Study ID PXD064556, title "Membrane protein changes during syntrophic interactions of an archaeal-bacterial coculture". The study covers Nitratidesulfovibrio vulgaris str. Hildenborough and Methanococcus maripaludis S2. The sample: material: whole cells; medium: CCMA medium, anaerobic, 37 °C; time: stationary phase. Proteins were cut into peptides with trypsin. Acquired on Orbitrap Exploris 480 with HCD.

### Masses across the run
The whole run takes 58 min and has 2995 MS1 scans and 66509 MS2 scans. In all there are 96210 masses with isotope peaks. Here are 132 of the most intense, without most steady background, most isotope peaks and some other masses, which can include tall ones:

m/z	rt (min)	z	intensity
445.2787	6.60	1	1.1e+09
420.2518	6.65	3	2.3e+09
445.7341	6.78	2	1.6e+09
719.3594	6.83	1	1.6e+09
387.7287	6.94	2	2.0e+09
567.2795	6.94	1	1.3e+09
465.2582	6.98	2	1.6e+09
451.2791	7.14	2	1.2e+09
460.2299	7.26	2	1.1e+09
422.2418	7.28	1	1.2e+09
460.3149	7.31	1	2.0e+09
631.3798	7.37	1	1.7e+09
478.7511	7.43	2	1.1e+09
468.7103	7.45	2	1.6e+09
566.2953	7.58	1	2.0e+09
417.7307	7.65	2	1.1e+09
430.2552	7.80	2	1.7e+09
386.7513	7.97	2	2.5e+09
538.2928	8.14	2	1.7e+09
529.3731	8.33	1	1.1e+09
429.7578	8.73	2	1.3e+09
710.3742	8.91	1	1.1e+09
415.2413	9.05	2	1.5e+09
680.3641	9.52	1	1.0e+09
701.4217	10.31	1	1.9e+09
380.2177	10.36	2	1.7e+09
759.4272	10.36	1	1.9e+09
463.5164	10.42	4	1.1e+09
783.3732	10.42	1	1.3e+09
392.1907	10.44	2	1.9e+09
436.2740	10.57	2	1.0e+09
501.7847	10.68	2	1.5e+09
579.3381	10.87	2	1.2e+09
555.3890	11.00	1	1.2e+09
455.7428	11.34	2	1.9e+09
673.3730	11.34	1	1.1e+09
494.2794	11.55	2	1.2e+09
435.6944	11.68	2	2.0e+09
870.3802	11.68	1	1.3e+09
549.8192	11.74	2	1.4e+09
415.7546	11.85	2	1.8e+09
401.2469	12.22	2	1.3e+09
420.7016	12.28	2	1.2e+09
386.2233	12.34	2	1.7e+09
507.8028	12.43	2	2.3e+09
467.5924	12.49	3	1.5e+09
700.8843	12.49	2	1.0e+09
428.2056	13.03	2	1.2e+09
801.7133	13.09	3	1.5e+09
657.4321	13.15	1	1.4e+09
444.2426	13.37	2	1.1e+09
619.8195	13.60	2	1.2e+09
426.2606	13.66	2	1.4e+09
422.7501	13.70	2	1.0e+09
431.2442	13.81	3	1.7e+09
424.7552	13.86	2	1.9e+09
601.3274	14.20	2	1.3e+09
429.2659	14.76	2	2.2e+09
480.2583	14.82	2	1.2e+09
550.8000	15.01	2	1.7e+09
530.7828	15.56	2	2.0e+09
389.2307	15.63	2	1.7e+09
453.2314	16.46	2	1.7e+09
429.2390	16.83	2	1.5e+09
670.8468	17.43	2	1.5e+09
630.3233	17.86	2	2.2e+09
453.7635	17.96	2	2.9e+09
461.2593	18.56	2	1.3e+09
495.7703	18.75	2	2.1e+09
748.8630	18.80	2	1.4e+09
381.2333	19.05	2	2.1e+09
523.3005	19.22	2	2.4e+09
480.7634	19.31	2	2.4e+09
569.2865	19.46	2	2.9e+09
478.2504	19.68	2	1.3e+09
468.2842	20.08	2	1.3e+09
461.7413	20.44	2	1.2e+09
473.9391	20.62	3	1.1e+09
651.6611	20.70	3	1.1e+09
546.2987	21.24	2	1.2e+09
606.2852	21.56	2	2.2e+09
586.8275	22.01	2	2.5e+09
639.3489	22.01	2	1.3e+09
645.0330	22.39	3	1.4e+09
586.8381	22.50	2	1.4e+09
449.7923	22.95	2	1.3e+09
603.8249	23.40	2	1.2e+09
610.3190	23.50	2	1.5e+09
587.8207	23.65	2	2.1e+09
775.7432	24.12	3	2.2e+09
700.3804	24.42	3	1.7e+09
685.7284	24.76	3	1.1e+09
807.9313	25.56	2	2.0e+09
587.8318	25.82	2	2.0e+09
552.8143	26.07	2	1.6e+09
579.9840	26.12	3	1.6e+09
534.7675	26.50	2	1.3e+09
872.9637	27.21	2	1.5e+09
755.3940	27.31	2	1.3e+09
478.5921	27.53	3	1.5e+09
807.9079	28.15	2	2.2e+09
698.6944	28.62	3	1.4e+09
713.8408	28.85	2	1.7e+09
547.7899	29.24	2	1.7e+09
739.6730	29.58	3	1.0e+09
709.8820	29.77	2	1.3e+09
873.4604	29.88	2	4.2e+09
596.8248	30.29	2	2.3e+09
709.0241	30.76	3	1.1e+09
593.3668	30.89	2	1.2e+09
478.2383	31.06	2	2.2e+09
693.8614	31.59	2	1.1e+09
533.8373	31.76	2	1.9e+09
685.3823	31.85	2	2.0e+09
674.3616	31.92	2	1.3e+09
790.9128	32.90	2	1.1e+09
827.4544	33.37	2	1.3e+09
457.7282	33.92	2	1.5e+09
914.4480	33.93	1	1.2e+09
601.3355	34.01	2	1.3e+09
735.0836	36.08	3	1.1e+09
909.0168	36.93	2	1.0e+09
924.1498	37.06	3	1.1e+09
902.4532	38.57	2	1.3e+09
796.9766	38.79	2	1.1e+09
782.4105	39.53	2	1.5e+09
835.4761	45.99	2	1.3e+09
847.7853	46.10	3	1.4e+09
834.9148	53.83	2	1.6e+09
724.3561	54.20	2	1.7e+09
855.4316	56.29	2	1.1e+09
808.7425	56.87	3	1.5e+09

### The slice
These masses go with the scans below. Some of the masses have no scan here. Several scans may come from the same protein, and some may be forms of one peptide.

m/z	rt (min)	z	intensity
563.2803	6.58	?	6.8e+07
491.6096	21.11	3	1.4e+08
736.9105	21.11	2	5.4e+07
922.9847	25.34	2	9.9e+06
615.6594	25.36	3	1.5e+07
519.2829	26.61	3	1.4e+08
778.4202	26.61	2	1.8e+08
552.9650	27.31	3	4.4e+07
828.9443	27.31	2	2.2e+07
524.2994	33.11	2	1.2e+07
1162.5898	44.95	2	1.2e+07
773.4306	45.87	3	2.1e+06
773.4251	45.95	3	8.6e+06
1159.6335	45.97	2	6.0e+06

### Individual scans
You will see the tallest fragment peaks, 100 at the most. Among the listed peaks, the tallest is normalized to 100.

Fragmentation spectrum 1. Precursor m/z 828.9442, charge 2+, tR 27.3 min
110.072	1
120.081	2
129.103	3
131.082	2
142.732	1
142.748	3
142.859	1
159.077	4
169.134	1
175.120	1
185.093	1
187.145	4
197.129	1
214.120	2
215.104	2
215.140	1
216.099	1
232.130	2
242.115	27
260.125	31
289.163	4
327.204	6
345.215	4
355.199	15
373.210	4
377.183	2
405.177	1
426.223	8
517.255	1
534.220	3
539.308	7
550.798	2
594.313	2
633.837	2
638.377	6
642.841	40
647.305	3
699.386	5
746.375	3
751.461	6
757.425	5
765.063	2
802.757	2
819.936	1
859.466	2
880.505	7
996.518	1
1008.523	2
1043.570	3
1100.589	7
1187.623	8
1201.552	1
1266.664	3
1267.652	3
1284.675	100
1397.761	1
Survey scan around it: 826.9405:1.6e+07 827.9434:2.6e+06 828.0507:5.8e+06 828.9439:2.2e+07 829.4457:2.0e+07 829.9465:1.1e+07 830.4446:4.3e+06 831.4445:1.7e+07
Labelled peaks:
m/z 175.120: y1+ +R
m/z 289.163: y3+ +GG
m/z 426.223: y4+ +H
m/z 539.308: y5+ +I
m/z 638.377: y6+ +V
m/z 751.461: y7+ +I
m/z 880.505: y8+ +E
m/z 1043.570: y9+ +Y
m/z 1100.589: y10+ +G
m/z 550.798: y10++
m/z 1187.623: y11+ +S
m/z 594.313: y11++
m/z 1284.675: y12+ +P
m/z 642.841: y12++
m/z 1397.761: y13+ +I
m/z 699.386: y13++
m/z 159.077: b2+ +SA
m/z 260.125: b3+ +T
m/z 373.210: b4+ +I
m/z 1266.664: y12-H2O+
m/z 1267.652: y12-NH3+
m/z 633.837: y12-H2O++
m/z 242.115: b3-H2O+
m/z 355.199: b4-H2O+
m/z 131.082: a2+
m/z 232.130: a3+
m/z 345.215: a4+
m/z 819.936: precursor-H2O++
m/z 185.093: int. PS
m/z 187.145: int. TI-CO
m/z 197.129: int. TI-H2O
m/z 215.140: int. TI
m/z 405.177: int. PSGY
m/z 534.220: int. PSGYE
m/z 647.305: int. PSGYEI
m/z 110.072: immonium H
Suggested sequence: SATIPSGYEIVIHGGR (99%)

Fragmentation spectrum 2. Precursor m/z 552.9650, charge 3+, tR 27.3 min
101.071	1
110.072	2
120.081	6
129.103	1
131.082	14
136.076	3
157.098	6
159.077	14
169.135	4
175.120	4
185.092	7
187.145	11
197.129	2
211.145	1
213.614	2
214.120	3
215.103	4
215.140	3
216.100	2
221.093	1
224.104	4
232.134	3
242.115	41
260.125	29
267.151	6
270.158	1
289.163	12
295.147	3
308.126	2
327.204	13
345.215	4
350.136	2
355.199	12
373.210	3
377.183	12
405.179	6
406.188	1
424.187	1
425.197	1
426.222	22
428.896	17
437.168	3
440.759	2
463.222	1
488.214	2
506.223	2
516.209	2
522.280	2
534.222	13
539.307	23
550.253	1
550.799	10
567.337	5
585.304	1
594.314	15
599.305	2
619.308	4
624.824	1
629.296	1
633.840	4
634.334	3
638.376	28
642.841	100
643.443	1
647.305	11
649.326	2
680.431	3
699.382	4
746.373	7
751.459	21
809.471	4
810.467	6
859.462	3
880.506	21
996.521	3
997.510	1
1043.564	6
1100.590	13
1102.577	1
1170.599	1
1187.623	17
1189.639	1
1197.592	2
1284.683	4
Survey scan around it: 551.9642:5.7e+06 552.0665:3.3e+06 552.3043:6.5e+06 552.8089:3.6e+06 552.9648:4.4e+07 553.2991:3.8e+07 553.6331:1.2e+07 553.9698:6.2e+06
The same neutral mass as scan 1, at another charge and at about the same time. The peaks in common include that scan's y9+, y10+, y10++, y11+, y11++, y12+, y12++ and y13++.
Labelled peaks:
m/z 175.120: y1+ +R
m/z 289.163: y3+ +GG
m/z 426.222: y4+ +H
m/z 213.614: y4++
m/z 539.307: y5+ +I
m/z 270.158: y5++
m/z 638.376: y6+ +V
m/z 751.459: y7+ +I
m/z 880.506: y8+ +E
m/z 440.759: y8++
m/z 1043.564: y9+ +Y
m/z 1100.590: y10+ +G
m/z 550.799: y10++
m/z 1187.623: y11+ +S
m/z 594.314: y11++
m/z 1284.683: y12+ +P
m/z 642.841: y12++
m/z 699.382: y13++ +I
m/z 159.077: b2+ +SA
m/z 260.125: b3+ +T
m/z 373.210: b4+ +I
m/z 1170.599: y11-NH3+
m/z 585.304: y11-H2O++
m/z 633.840: y12-H2O++
m/z 634.334: y12-NH3++
m/z 242.115: b3-H2O+
m/z 355.199: b4-H2O+
m/z 131.082: a2+
m/z 345.215: a4+
m/z 157.098: int. PS-CO
m/z 185.092: int. PS
m/z 187.145: int. TI-CO
m/z 197.129: int. TI-H2O
m/z 211.145: int. IP
m/z 215.140: int. TI
m/z 221.093: int. GY
m/z 308.126: int. SGY
m/z 350.136: int. GYE
m/z 405.179: int. PSGY
m/z 437.168: int. SGYE
m/z 463.222: int. GYEI
m/z 534.222: int. PSGYE
m/z 647.305: int. PSGYEI
m/z 110.072: immonium H
m/z 136.076: immonium Y
Suggested sequence: SATIPSGYEIVIHGGR (99%)

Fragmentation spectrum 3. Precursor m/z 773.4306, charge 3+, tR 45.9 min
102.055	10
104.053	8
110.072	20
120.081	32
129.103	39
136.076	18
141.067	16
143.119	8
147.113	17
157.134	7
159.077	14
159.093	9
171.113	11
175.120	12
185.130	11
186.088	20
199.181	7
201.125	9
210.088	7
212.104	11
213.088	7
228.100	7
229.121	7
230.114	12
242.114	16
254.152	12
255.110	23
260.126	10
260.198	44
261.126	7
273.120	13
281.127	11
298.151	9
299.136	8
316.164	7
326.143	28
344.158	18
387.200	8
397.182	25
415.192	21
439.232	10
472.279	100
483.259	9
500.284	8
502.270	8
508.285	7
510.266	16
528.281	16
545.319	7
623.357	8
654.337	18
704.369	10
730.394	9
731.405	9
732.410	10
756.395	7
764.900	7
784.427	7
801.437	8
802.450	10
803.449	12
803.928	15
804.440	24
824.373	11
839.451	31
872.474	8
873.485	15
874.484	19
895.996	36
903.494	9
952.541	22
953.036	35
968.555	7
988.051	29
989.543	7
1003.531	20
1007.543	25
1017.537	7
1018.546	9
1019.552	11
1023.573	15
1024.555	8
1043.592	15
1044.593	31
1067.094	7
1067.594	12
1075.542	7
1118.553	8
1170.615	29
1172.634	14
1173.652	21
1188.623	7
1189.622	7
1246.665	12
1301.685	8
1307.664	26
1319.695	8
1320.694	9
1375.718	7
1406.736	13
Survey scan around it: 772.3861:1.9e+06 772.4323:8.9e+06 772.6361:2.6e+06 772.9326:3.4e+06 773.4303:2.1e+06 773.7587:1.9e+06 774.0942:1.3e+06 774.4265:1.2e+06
Labelled peaks:
m/z 147.113: y1+ +K
m/z 260.198: y2+ +L
m/z 472.279: y4+ +PD
m/z 1007.543: y9+
m/z 1170.615: y10+ +Y
m/z 1307.664: y11+ +H
m/z 654.337: y11++
m/z 1406.736: y12+ +V
m/z 803.928: y14++ +SI
m/z 839.451: y15++ +A
m/z 895.996: y16++ +I
m/z 952.541: y17++ +L
m/z 988.051: y18++ +A
m/z 1023.573: y19++ +A
m/z 1067.094: y20++ +S
m/z 186.088: b3+ +GGA
m/z 273.120: b4+ +S
m/z 344.158: b5+ +A
m/z 415.192: b6+ +A
m/z 528.281: b7+ +L
m/z 129.103: y1-H2O+
m/z 989.543: y9-H2O+
m/z 255.110: b4-H2O+
m/z 326.143: b5-H2O+
m/z 397.182: b6-H2O+
m/z 510.266: b7-H2O+
m/z 623.357: b8-H2O+
m/z 316.164: a5+
m/z 387.200: a6+
m/z 500.284: a7+
m/z 141.067: int. AS-H2O
m/z 157.134: int. AL-CO
m/z 159.077: int. AS
m/z 185.130: int. AL
m/z 201.125: int. SI
m/z 212.104: int. ASA-H2O
m/z 213.088: int. PD
m/z 229.121: int. DL
m/z 230.114: int. ASA
m/z 110.072: immonium H
m/z 136.076: immonium Y
m/z 953.036: y17++ isotope
m/z 1067.594: y20++ isotope
Suggested sequence: GGASAALIASIVHYGTYTIPDLK (90%)

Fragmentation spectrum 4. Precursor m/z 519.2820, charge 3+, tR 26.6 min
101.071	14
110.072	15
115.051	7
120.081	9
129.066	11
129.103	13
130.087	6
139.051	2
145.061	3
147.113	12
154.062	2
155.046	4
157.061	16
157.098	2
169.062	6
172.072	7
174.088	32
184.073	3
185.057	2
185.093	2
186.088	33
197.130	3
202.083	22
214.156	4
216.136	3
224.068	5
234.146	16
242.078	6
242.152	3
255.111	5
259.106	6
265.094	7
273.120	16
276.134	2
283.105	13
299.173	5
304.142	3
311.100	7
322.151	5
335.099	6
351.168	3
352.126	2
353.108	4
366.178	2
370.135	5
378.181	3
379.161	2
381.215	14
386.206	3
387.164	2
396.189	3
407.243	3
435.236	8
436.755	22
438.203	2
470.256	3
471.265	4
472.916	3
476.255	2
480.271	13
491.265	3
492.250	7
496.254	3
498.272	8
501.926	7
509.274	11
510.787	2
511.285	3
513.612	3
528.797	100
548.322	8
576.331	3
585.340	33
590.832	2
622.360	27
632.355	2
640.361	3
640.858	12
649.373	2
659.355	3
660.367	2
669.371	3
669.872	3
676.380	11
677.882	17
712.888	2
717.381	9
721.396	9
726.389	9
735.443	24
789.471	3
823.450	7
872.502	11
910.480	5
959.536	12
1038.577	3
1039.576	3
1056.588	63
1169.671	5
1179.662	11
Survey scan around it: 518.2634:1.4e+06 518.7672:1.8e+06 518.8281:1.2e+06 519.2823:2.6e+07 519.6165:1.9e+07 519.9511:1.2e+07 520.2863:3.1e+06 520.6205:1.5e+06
Labelled peaks:
m/z 147.113: y1+ +K
m/z 234.146: y2+ +S
m/z 381.215: y3+ +F
m/z 509.274: y4+ +Q
m/z 622.360: y5+ +L
m/z 735.443: y6+ +L
m/z 872.502: y7+ +H
m/z 436.755: y7++
m/z 959.536: y8+ +S
m/z 480.271: y8++
m/z 1056.588: y9+ +P
m/z 528.797: y9++
m/z 1169.671: y10+ +L
m/z 585.340: y10++
m/z 649.373: y11++ +Q
m/z 677.882: y12++ +G
m/z 721.396: y13++ +S
m/z 202.083: b2+ +NS
m/z 259.106: b3+ +G
m/z 387.164: b4+ +Q
m/z 129.103: y1-H2O+
m/z 130.087: y1-NH3+
m/z 216.136: y2-H2O+
m/z 491.265: y4-H2O+
m/z 492.250: y4-NH3+
m/z 471.265: y8-H2O++
m/z 1038.577: y9-H2O+
m/z 576.331: y10-H2O++
m/z 640.361: y11-H2O++
m/z 640.858: y11-NH3++
m/z 669.371: y12-NH3++
m/z 712.888: y13-NH3++
m/z 184.073: b2-H2O+
m/z 185.057: b2-NH3+
m/z 242.078: b3-NH3+
m/z 370.135: b4-NH3+
m/z 174.088: a2+
m/z 145.061: int. SG
m/z 157.098: int. PS-CO
m/z 185.093: int. PS
m/z 186.088: int. GQ
m/z 214.156: int. QL-CO
m/z 242.152: int. QL
m/z 255.111: int. SGQ-H2O
m/z 273.120: int. SGQ
m/z 276.134: int. QF
m/z 299.173: int. GQL
m/z 304.142: int. PSH-H2O
m/z 322.151: int. PSH
m/z 386.206: int. SGQL
m/z 435.236: int. LPSH
m/z 476.255: int. LQFS
m/z 548.322: int. PSHLL
m/z 676.380: int. PSHLLQ
m/z 101.071: immonium Q
m/z 110.072: immonium H
m/z 120.081: immonium F
m/z 669.872: y12-NH3++ isotope
m/z 1039.576: y9-H2O+ isotope
Suggested sequence: NSGQLPSHLLQFSK (99%)

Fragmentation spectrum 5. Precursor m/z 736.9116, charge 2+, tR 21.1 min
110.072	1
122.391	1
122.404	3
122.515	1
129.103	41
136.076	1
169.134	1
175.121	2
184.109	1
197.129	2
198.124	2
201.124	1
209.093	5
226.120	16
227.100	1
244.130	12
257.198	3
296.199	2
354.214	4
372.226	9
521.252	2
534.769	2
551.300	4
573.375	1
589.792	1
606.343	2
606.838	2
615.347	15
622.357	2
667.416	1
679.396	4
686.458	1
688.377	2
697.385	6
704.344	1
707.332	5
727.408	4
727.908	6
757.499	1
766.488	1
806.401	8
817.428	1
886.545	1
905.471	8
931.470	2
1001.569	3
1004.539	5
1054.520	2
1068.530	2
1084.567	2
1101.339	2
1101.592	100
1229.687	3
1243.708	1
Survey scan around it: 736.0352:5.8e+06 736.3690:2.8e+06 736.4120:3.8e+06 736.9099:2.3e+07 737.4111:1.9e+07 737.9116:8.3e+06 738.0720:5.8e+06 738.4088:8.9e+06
Labelled peaks:
m/z 175.121: y1+ +R
m/z 521.252: y4+ +NMT
m/z 707.332: y5+ +W
m/z 806.401: y6+ +V
m/z 905.471: y7+ +V
m/z 1004.539: y8+ +V
m/z 1101.592: y9+ +P
m/z 551.300: y9++
m/z 1229.687: y10+ +K
m/z 615.347: y10++
m/z 679.396: y11++ +K
m/z 244.130: b2+ +DK
m/z 372.226: b3+ +K
m/z 667.416: b6+ +PVV
m/z 766.488: b7+ +V
m/z 1084.567: y9-NH3+
m/z 606.343: y10-H2O++
m/z 606.838: y10-NH3++
m/z 226.120: b2-H2O+
m/z 354.214: b3-H2O+
m/z 727.908: precursor-H2O++
m/z 169.134: int. PV-CO
m/z 197.129: int. PV
m/z 257.198: int. KK
m/z 296.199: int. PVV
Suggested sequence: DKKPVVVWNMTR (99%)
Further peaks fit a co-eluting peptide: EVGGKDEAIVVISR/2 at m/z 736.41, with y5+ 573.375, y6+ 686.458, y7+ 757.499, y8+ 886.545, y9+ 1001.569, y12+ 1243.708

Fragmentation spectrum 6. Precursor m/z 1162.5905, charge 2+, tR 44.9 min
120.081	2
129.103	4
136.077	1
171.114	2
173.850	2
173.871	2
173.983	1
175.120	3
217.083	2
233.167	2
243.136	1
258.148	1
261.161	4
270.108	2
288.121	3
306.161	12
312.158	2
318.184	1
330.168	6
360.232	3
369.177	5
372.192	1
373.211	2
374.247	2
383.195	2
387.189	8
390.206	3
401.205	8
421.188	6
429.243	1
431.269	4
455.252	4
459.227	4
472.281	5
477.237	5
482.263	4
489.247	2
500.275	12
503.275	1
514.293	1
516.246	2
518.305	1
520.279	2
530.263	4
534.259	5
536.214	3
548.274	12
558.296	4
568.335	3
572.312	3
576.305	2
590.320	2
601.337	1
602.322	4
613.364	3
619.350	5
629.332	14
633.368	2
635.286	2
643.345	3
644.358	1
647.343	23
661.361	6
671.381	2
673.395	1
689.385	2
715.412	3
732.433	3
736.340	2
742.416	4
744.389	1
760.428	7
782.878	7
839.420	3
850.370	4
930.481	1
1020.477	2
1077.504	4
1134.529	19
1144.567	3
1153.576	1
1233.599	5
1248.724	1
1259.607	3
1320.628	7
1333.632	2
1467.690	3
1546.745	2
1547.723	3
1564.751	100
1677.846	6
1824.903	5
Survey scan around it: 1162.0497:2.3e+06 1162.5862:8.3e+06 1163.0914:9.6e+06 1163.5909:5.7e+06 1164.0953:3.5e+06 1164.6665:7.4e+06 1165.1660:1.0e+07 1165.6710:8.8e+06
Labelled peaks:
m/z 175.120: y1+ +R
m/z 306.161: y2+ +M
m/z 421.188: y3+ +D
m/z 536.214: y4+ +D
m/z 635.286: y5+ +V
m/z 736.340: y6+ +T
m/z 850.370: y7+ +N
m/z 1020.477: y9+ +GI
m/z 1077.504: y10+ +G
m/z 1134.529: y11+ +G
m/z 1233.599: y12+ +V
m/z 1320.628: y13+ +S
m/z 1467.690: y14+ +F
m/z 1564.751: y15+ +P
m/z 782.878: y15++
m/z 1677.846: y16+ +I
m/z 839.420: y16++
m/z 1824.903: y17+ +F
m/z 171.114: b2+ +VA
m/z 258.148: b3+ +S
m/z 387.189: b4+ +E
m/z 500.275: b5+ +I
m/z 647.343: b6+ +F
m/z 760.428: b7+ +I
m/z 1546.745: y15-H2O+
m/z 1547.723: y15-NH3+
m/z 369.177: b4-H2O+
m/z 482.263: b5-H2O+
m/z 629.332: b6-H2O+
m/z 742.416: b7-H2O+
m/z 472.281: a5+
m/z 619.350: a6+
m/z 732.433: a7+
m/z 1153.576: precursor-H2O++
m/z 217.083: int. SE
m/z 233.167: int. IF-CO
m/z 243.136: int. EI
m/z 261.161: int. IF
m/z 270.108: int. ASE-H2O
m/z 288.121: int. ASE
m/z 312.158: int. SEI-H2O
m/z 330.168: int. SEI
m/z 372.192: int. EIF-H2O
m/z 374.247: int. IFI
m/z 390.206: int. EIF
m/z 401.205: int. ASEI
m/z 477.237: int. SEIF
m/z 120.081: immonium F
Suggested sequence: VASEIFIPFSVGGGINTVDDMR (99%)

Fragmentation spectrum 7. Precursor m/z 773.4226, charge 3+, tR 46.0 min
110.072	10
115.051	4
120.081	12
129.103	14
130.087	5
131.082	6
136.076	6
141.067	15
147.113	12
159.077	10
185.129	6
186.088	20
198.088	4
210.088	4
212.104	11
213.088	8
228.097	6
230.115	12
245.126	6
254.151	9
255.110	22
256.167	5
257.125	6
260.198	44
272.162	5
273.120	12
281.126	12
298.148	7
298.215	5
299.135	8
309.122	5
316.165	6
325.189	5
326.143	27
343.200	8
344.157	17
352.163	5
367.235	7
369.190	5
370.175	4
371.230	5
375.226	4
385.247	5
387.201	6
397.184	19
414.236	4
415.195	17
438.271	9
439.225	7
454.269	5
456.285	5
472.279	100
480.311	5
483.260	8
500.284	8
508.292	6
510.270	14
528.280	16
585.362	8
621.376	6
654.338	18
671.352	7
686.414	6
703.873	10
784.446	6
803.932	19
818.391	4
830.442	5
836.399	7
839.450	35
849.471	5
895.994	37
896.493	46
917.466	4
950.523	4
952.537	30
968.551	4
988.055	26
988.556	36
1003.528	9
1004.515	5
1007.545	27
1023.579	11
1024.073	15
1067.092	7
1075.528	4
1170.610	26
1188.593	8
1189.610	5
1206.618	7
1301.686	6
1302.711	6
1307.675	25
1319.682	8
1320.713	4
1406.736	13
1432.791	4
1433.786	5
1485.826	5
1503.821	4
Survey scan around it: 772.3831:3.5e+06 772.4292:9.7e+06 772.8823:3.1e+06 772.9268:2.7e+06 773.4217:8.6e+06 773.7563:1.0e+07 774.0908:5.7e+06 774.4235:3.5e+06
The same precursor as scan 3 and at about the same time. Shared peaks include scan 3's y12+, y14++, y15++, y16++, y17++, y18++, y19++ and y20++.
Labelled peaks:
m/z 147.113: y1+ +K
m/z 260.198: y2+ +L
m/z 375.226: y3+ +D
m/z 472.279: y4+ +P
m/z 585.362: y5+ +I
m/z 686.414: y6+ +T
m/z 849.471: y7+ +Y
m/z 950.523: y8+ +T
m/z 1007.545: y9+ +G
m/z 1170.610: y10+ +Y
m/z 1307.675: y11+ +H
m/z 654.338: y11++
m/z 1406.736: y12+ +V
m/z 703.873: y12++
m/z 803.932: y14++ +SI
m/z 839.450: y15++ +A
m/z 895.994: y16++ +I
m/z 952.537: y17++ +L
m/z 988.055: y18++ +A
m/z 1023.579: y19++ +A
m/z 1067.092: y20++ +S
m/z 115.051: b2+ +GG
m/z 186.088: b3+ +A
m/z 273.120: b4+ +S
m/z 344.157: b5+ +A
m/z 415.195: b6+ +A
m/z 528.280: b7+ +L
m/z 129.103: y1-H2O+
m/z 130.087: y1-NH3+
m/z 454.269: y4-H2O+
m/z 830.442: y15-H2O++
m/z 255.110: b4-H2O+
m/z 397.184: b6-H2O+
m/z 510.270: b7-H2O+
m/z 245.126: a4+
m/z 316.165: a5+
m/z 387.201: a6+
m/z 500.284: a7+
m/z 131.082: int. AS-CO
m/z 141.067: int. AS-H2O
m/z 159.077: int. AS
m/z 185.129: int. AL
m/z 212.104: int. ASA-H2O
m/z 213.088: int. PD
m/z 230.115: int. ASA
m/z 254.151: int. IAS-H2O
m/z 256.167: int. AAL
m/z 272.162: int. IAS
m/z 298.215: int. ALI
m/z 343.200: int. SAAL
m/z 371.230: int. ASIV
m/z 385.247: int. LIAS
m/z 110.072: immonium H
m/z 136.076: immonium Y
m/z 896.493: y16++ isotope
m/z 988.556: y18++ isotope
m/z 1024.073: y19++ isotope
Suggested sequence: GGASAALIASIVHYGTYTIPDLK (99%)

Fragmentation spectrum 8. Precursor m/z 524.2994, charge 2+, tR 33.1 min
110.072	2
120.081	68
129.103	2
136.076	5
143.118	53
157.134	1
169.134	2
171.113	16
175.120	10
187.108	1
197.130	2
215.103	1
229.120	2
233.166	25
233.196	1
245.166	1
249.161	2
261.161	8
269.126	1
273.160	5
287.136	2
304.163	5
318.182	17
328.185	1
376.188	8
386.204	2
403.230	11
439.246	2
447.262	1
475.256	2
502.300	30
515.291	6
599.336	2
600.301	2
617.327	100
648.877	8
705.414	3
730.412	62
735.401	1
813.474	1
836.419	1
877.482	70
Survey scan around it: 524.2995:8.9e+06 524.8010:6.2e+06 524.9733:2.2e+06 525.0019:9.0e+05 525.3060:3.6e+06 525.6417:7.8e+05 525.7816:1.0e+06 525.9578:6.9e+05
Labelled peaks:
m/z 175.120: y1+ +R
m/z 304.163: y2+ +E
m/z 403.230: y3+ +V
m/z 502.300: y4+ +V
m/z 617.327: y5+ +D
m/z 730.412: y6+ +L
m/z 877.482: y7+ +F
m/z 439.246: y7++
m/z 171.113: b2+ +GI
m/z 318.182: b3+ +F
m/z 287.136: y2-NH3+
m/z 386.204: y3-NH3+
m/z 600.301: y5-NH3+
m/z 143.118: a2+
m/z 515.291: precursor-H2O++
m/z 187.108: int. DV-CO
m/z 215.103: int. DV
m/z 229.120: int. LD
m/z 233.166: int. IF-CO
m/z 261.161: int. IF
m/z 328.185: int. LDV
m/z 376.188: int. FLD
m/z 475.256: int. FLDV
m/z 120.081: immonium F
Suggested sequence: GIFLDVVER (99%)

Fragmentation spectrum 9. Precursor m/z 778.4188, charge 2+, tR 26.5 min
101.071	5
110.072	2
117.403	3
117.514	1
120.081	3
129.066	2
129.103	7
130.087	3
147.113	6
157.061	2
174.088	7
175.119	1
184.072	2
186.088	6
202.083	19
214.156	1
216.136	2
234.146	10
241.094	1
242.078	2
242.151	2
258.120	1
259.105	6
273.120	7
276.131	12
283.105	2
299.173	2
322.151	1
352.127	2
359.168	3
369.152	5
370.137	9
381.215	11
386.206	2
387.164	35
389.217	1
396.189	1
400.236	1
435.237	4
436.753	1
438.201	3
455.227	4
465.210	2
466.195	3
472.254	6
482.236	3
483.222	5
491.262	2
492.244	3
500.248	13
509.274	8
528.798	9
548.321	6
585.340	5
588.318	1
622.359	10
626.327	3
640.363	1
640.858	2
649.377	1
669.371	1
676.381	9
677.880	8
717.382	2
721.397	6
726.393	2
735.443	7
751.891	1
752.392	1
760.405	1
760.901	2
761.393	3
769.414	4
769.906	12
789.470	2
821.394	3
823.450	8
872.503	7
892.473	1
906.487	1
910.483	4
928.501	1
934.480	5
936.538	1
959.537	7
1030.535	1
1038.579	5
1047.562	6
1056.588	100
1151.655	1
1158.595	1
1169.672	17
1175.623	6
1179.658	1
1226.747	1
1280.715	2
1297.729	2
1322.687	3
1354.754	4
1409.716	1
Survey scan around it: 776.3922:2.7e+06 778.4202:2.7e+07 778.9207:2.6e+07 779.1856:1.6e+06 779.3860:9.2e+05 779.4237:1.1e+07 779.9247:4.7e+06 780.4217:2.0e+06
The same neutral mass as scan 4, in a different charge state and at about the same time. Shared peaks include scan 4's y7++, y8+, y9+, y9++, y10+, y10++, y12++ and y13++.
Labelled peaks:
m/z 147.113: y1+ +K
m/z 234.146: y2+ +S
m/z 381.215: y3+ +F
m/z 509.274: y4+ +Q
m/z 622.359: y5+ +L
m/z 735.443: y6+ +L
m/z 872.503: y7+ +H
m/z 436.753: y7++
m/z 959.537: y8+ +S
m/z 1056.588: y9+ +P
m/z 528.798: y9++
m/z 1169.672: y10+ +L
m/z 585.340: y10++
m/z 1297.729: y11+ +Q
m/z 1354.754: y12+ +G
m/z 677.880: y12++
m/z 721.397: y13++ +S
m/z 202.083: b2+ +NS
m/z 259.105: b3+ +G
m/z 387.164: b4+ +Q
m/z 500.248: b5+ +L
m/z 821.394: b8+ +PSH
m/z 934.480: b9+ +L
m/z 1047.562: b10+ +L
m/z 1175.623: b11+ +Q
m/z 588.318: b11++
m/z 1322.687: b12+ +F
m/z 1409.716: b13+ +S
m/z 129.103: y1-H2O+
m/z 130.087: y1-NH3+
m/z 216.136: y2-H2O+
m/z 491.262: y4-H2O+
m/z 492.244: y4-NH3+
m/z 1038.579: y9-H2O+
m/z 1151.655: y10-H2O+
m/z 1280.715: y11-NH3+
m/z 640.363: y11-H2O++
m/z 640.858: y11-NH3++
m/z 669.371: y12-NH3++
m/z 184.072: b2-H2O+
m/z 241.094: b3-H2O+
m/z 242.078: b3-NH3+
m/z 369.152: b4-H2O+
m/z 370.137: b4-NH3+
m/z 482.236: b5-H2O+
m/z 483.222: b5-NH3+
m/z 1030.535: b10-NH3+
m/z 1158.595: b11-NH3+
m/z 174.088: a2+
m/z 359.168: a4+
m/z 472.254: a5+
m/z 906.487: a9+
m/z 769.414: precursor-H2O++
m/z 769.906: precursor-NH3++
m/z 186.088: int. GQ
m/z 214.156: int. QL-CO
m/z 242.151: int. QL
m/z 273.120: int. SGQ
m/z 299.173: int. GQL
m/z 322.151: int. PSH
m/z 386.206: int. SGQL
m/z 389.217: int. LQF
m/z 435.237: int. LPSH
m/z 548.321: int. PSHLL
m/z 676.381: int. PSHLLQ
m/z 101.071: immonium Q
m/z 110.072: immonium H
m/z 120.081: immonium F
Suggested sequence: NSGQLPSHLLQFSK (99%)

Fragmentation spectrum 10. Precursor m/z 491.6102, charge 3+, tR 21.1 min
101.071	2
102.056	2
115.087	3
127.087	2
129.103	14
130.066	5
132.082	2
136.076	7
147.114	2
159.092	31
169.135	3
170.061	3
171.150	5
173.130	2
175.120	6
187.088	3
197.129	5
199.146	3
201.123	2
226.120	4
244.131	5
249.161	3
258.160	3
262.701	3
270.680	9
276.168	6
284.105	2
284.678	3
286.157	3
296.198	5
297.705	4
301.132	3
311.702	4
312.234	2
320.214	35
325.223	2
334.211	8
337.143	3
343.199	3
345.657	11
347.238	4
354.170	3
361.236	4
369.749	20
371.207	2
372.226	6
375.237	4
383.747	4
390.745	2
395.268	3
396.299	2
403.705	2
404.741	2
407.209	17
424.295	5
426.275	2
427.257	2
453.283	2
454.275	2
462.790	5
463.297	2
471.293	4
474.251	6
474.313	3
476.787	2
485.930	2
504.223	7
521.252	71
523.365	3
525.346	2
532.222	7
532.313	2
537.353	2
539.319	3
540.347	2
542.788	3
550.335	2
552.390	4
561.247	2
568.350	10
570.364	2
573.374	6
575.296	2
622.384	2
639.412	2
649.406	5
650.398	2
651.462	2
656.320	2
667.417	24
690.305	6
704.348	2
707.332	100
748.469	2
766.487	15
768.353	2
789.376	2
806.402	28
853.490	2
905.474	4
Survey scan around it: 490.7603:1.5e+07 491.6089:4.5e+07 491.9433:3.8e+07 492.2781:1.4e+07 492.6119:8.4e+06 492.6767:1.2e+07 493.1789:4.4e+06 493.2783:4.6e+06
Same neutral mass as scan 5, at another charge and at about the same time. The peaks in common include that scan's b3+, b6+, b7+, y1+, y4+, y5+, y6+ and y7+.
Labelled peaks:
m/z 175.120: y1+ +R
m/z 276.168: y2+ +T
m/z 407.209: y3+ +M
m/z 521.252: y4+ +N
m/z 707.332: y5+ +W
m/z 354.170: y5++
m/z 806.402: y6+ +V
m/z 403.705: y6++
m/z 905.474: y7+ +V
m/z 244.131: b2+ +DK
m/z 372.226: b3+ +K
m/z 568.350: b5+ +PV
m/z 284.678: b5++
m/z 667.417: b6+ +V
m/z 334.211: b6++
m/z 766.487: b7+ +V
m/z 383.747: b7++
m/z 476.787: b8++ +W
m/z 258.160: y2-H2O+
m/z 504.223: y4-NH3+
m/z 690.305: y5-NH3+
m/z 345.657: y5-NH3++
m/z 789.376: y6-NH3+
m/z 542.788: y9-NH3++
m/z 226.120: b2-H2O+
m/z 550.335: b5-H2O+
m/z 649.406: b6-H2O+
m/z 748.469: b7-H2O+
m/z 375.237: b7-NH3++
m/z 485.930: precursor-NH3+++
m/z 169.135: int. PV-CO
m/z 171.150: int. VV-CO
m/z 197.129: int. PV
m/z 199.146: int. VV
m/z 286.157: int. VW
m/z 296.198: int. PVV
m/z 301.132: int. WN
m/z 325.223: int. KPV
m/z 395.268: int. PVVV
m/z 424.295: int. KPVV
m/z 159.092: immonium W
Suggested sequence: DKKPVVVWNMTR (99%)

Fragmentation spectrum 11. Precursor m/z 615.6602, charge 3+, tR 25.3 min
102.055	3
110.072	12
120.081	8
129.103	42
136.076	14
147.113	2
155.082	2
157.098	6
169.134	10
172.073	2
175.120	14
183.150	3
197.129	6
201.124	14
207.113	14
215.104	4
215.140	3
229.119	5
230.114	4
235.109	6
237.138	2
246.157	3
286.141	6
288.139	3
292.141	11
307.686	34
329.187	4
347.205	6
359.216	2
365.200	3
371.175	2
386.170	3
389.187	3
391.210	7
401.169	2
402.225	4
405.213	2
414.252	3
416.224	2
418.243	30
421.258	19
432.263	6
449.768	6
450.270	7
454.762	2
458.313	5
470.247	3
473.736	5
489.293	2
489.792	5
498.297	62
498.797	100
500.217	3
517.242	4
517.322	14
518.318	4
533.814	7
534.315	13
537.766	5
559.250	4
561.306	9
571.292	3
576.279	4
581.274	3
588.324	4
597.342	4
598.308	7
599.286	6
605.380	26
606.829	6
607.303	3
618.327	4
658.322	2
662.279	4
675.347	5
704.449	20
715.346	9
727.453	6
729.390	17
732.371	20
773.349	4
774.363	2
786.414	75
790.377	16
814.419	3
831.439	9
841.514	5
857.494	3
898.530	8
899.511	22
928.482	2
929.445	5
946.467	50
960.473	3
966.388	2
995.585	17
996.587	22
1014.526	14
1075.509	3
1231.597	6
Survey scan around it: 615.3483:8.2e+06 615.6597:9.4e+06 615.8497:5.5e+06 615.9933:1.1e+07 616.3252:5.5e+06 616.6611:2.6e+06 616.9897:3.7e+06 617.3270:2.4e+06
Labelled peaks:
m/z 175.120: y1+ +R
m/z 246.157: y2+ +A
m/z 347.205: y3+ +T
m/z 418.243: y4+ +A
m/z 307.686: y6++ +PV
m/z 729.390: y7+ +D
m/z 365.200: y7++
m/z 786.414: y8+ +G
m/z 1014.526: y10+ +DI
m/z 157.098: b2+ +GV
m/z 432.263: b4+ +KF
m/z 561.306: b5+ +E
m/z 618.327: b6+ +G
m/z 732.371: b7+ +N
m/z 831.439: b8+ +V
m/z 416.224: b8++
m/z 946.467: b9+ +D
m/z 473.736: b9++
m/z 1231.597: b12+ +IGD
m/z 597.342: y6-NH3+
m/z 414.252: b4-H2O+
m/z 715.346: b7-NH3+
m/z 814.419: b8-NH3+
m/z 929.445: b9-NH3+
m/z 607.303: b12-H2O++
m/z 129.103: a2+
m/z 169.134: int. PV-CO
m/z 172.073: int. GN
m/z 197.129: int. PV
m/z 201.124: int. DI-CO
m/z 215.104: int. VD
m/z 229.119: int. DI
m/z 286.141: int. DIG
m/z 386.170: int. GNVD
m/z 401.169: int. DIGD
m/z 405.213: int. KFE
m/z 102.055: immonium E
m/z 120.081: immonium F
Suggested sequence: GVKFEGNVDIGDPVATAR (99%)

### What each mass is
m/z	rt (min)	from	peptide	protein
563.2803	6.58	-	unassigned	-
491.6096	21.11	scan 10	DKKPVVVWNMTR	Pre-heme d1 synthase (Q72DS2)
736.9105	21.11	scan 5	DKKPVVVWNMTR	Pre-heme d1 synthase (Q72DS2)
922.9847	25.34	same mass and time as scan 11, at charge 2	GVKFEGNVDIGDPVATAR	hisF
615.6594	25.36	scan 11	GVKFEGNVDIGDPVATAR	hisF
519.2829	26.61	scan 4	NSGQLPSHLLQFSK	Pre-heme d1 synthase (Q72DS2)
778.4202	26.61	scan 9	NSGQLPSHLLQFSK	Pre-heme d1 synthase (Q72DS2)
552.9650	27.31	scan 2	SATIPSGYEIVIHGGR	hisF
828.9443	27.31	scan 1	SATIPSGYEIVIHGGR	hisF
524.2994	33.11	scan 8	GIFLDVVER	hisF
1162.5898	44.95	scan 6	VASEIFIPFSVGGGINTVDDMR	hisF
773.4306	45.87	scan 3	GGASAALIASIVHYGTYTIPDLK	hisF
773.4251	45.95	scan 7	GGASAALIASIVHYGTYTIPDLK	hisF
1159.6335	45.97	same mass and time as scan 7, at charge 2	GGASAALIASIVHYGTYTIPDLK	hisF

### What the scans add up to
- Scans 1, 2, 3, 6, 7, 8 and 11: 5 peptides of Imidazole glycerol phosphate synthase subunit HisF (hisF, P62450, Nitratidesulfovibrio vulgaris). These scans cover residues 20-37, 60-90, 137-152 and 223-245 of its 259 residues.
- Scans 4, 5, 9 and 10: 2 peptides of Pre-heme d1 synthase (DVU_0857, Q72DS2, Nitratidesulfovibrio vulgaris). These scans cover residues 23-48 of its 393 residues.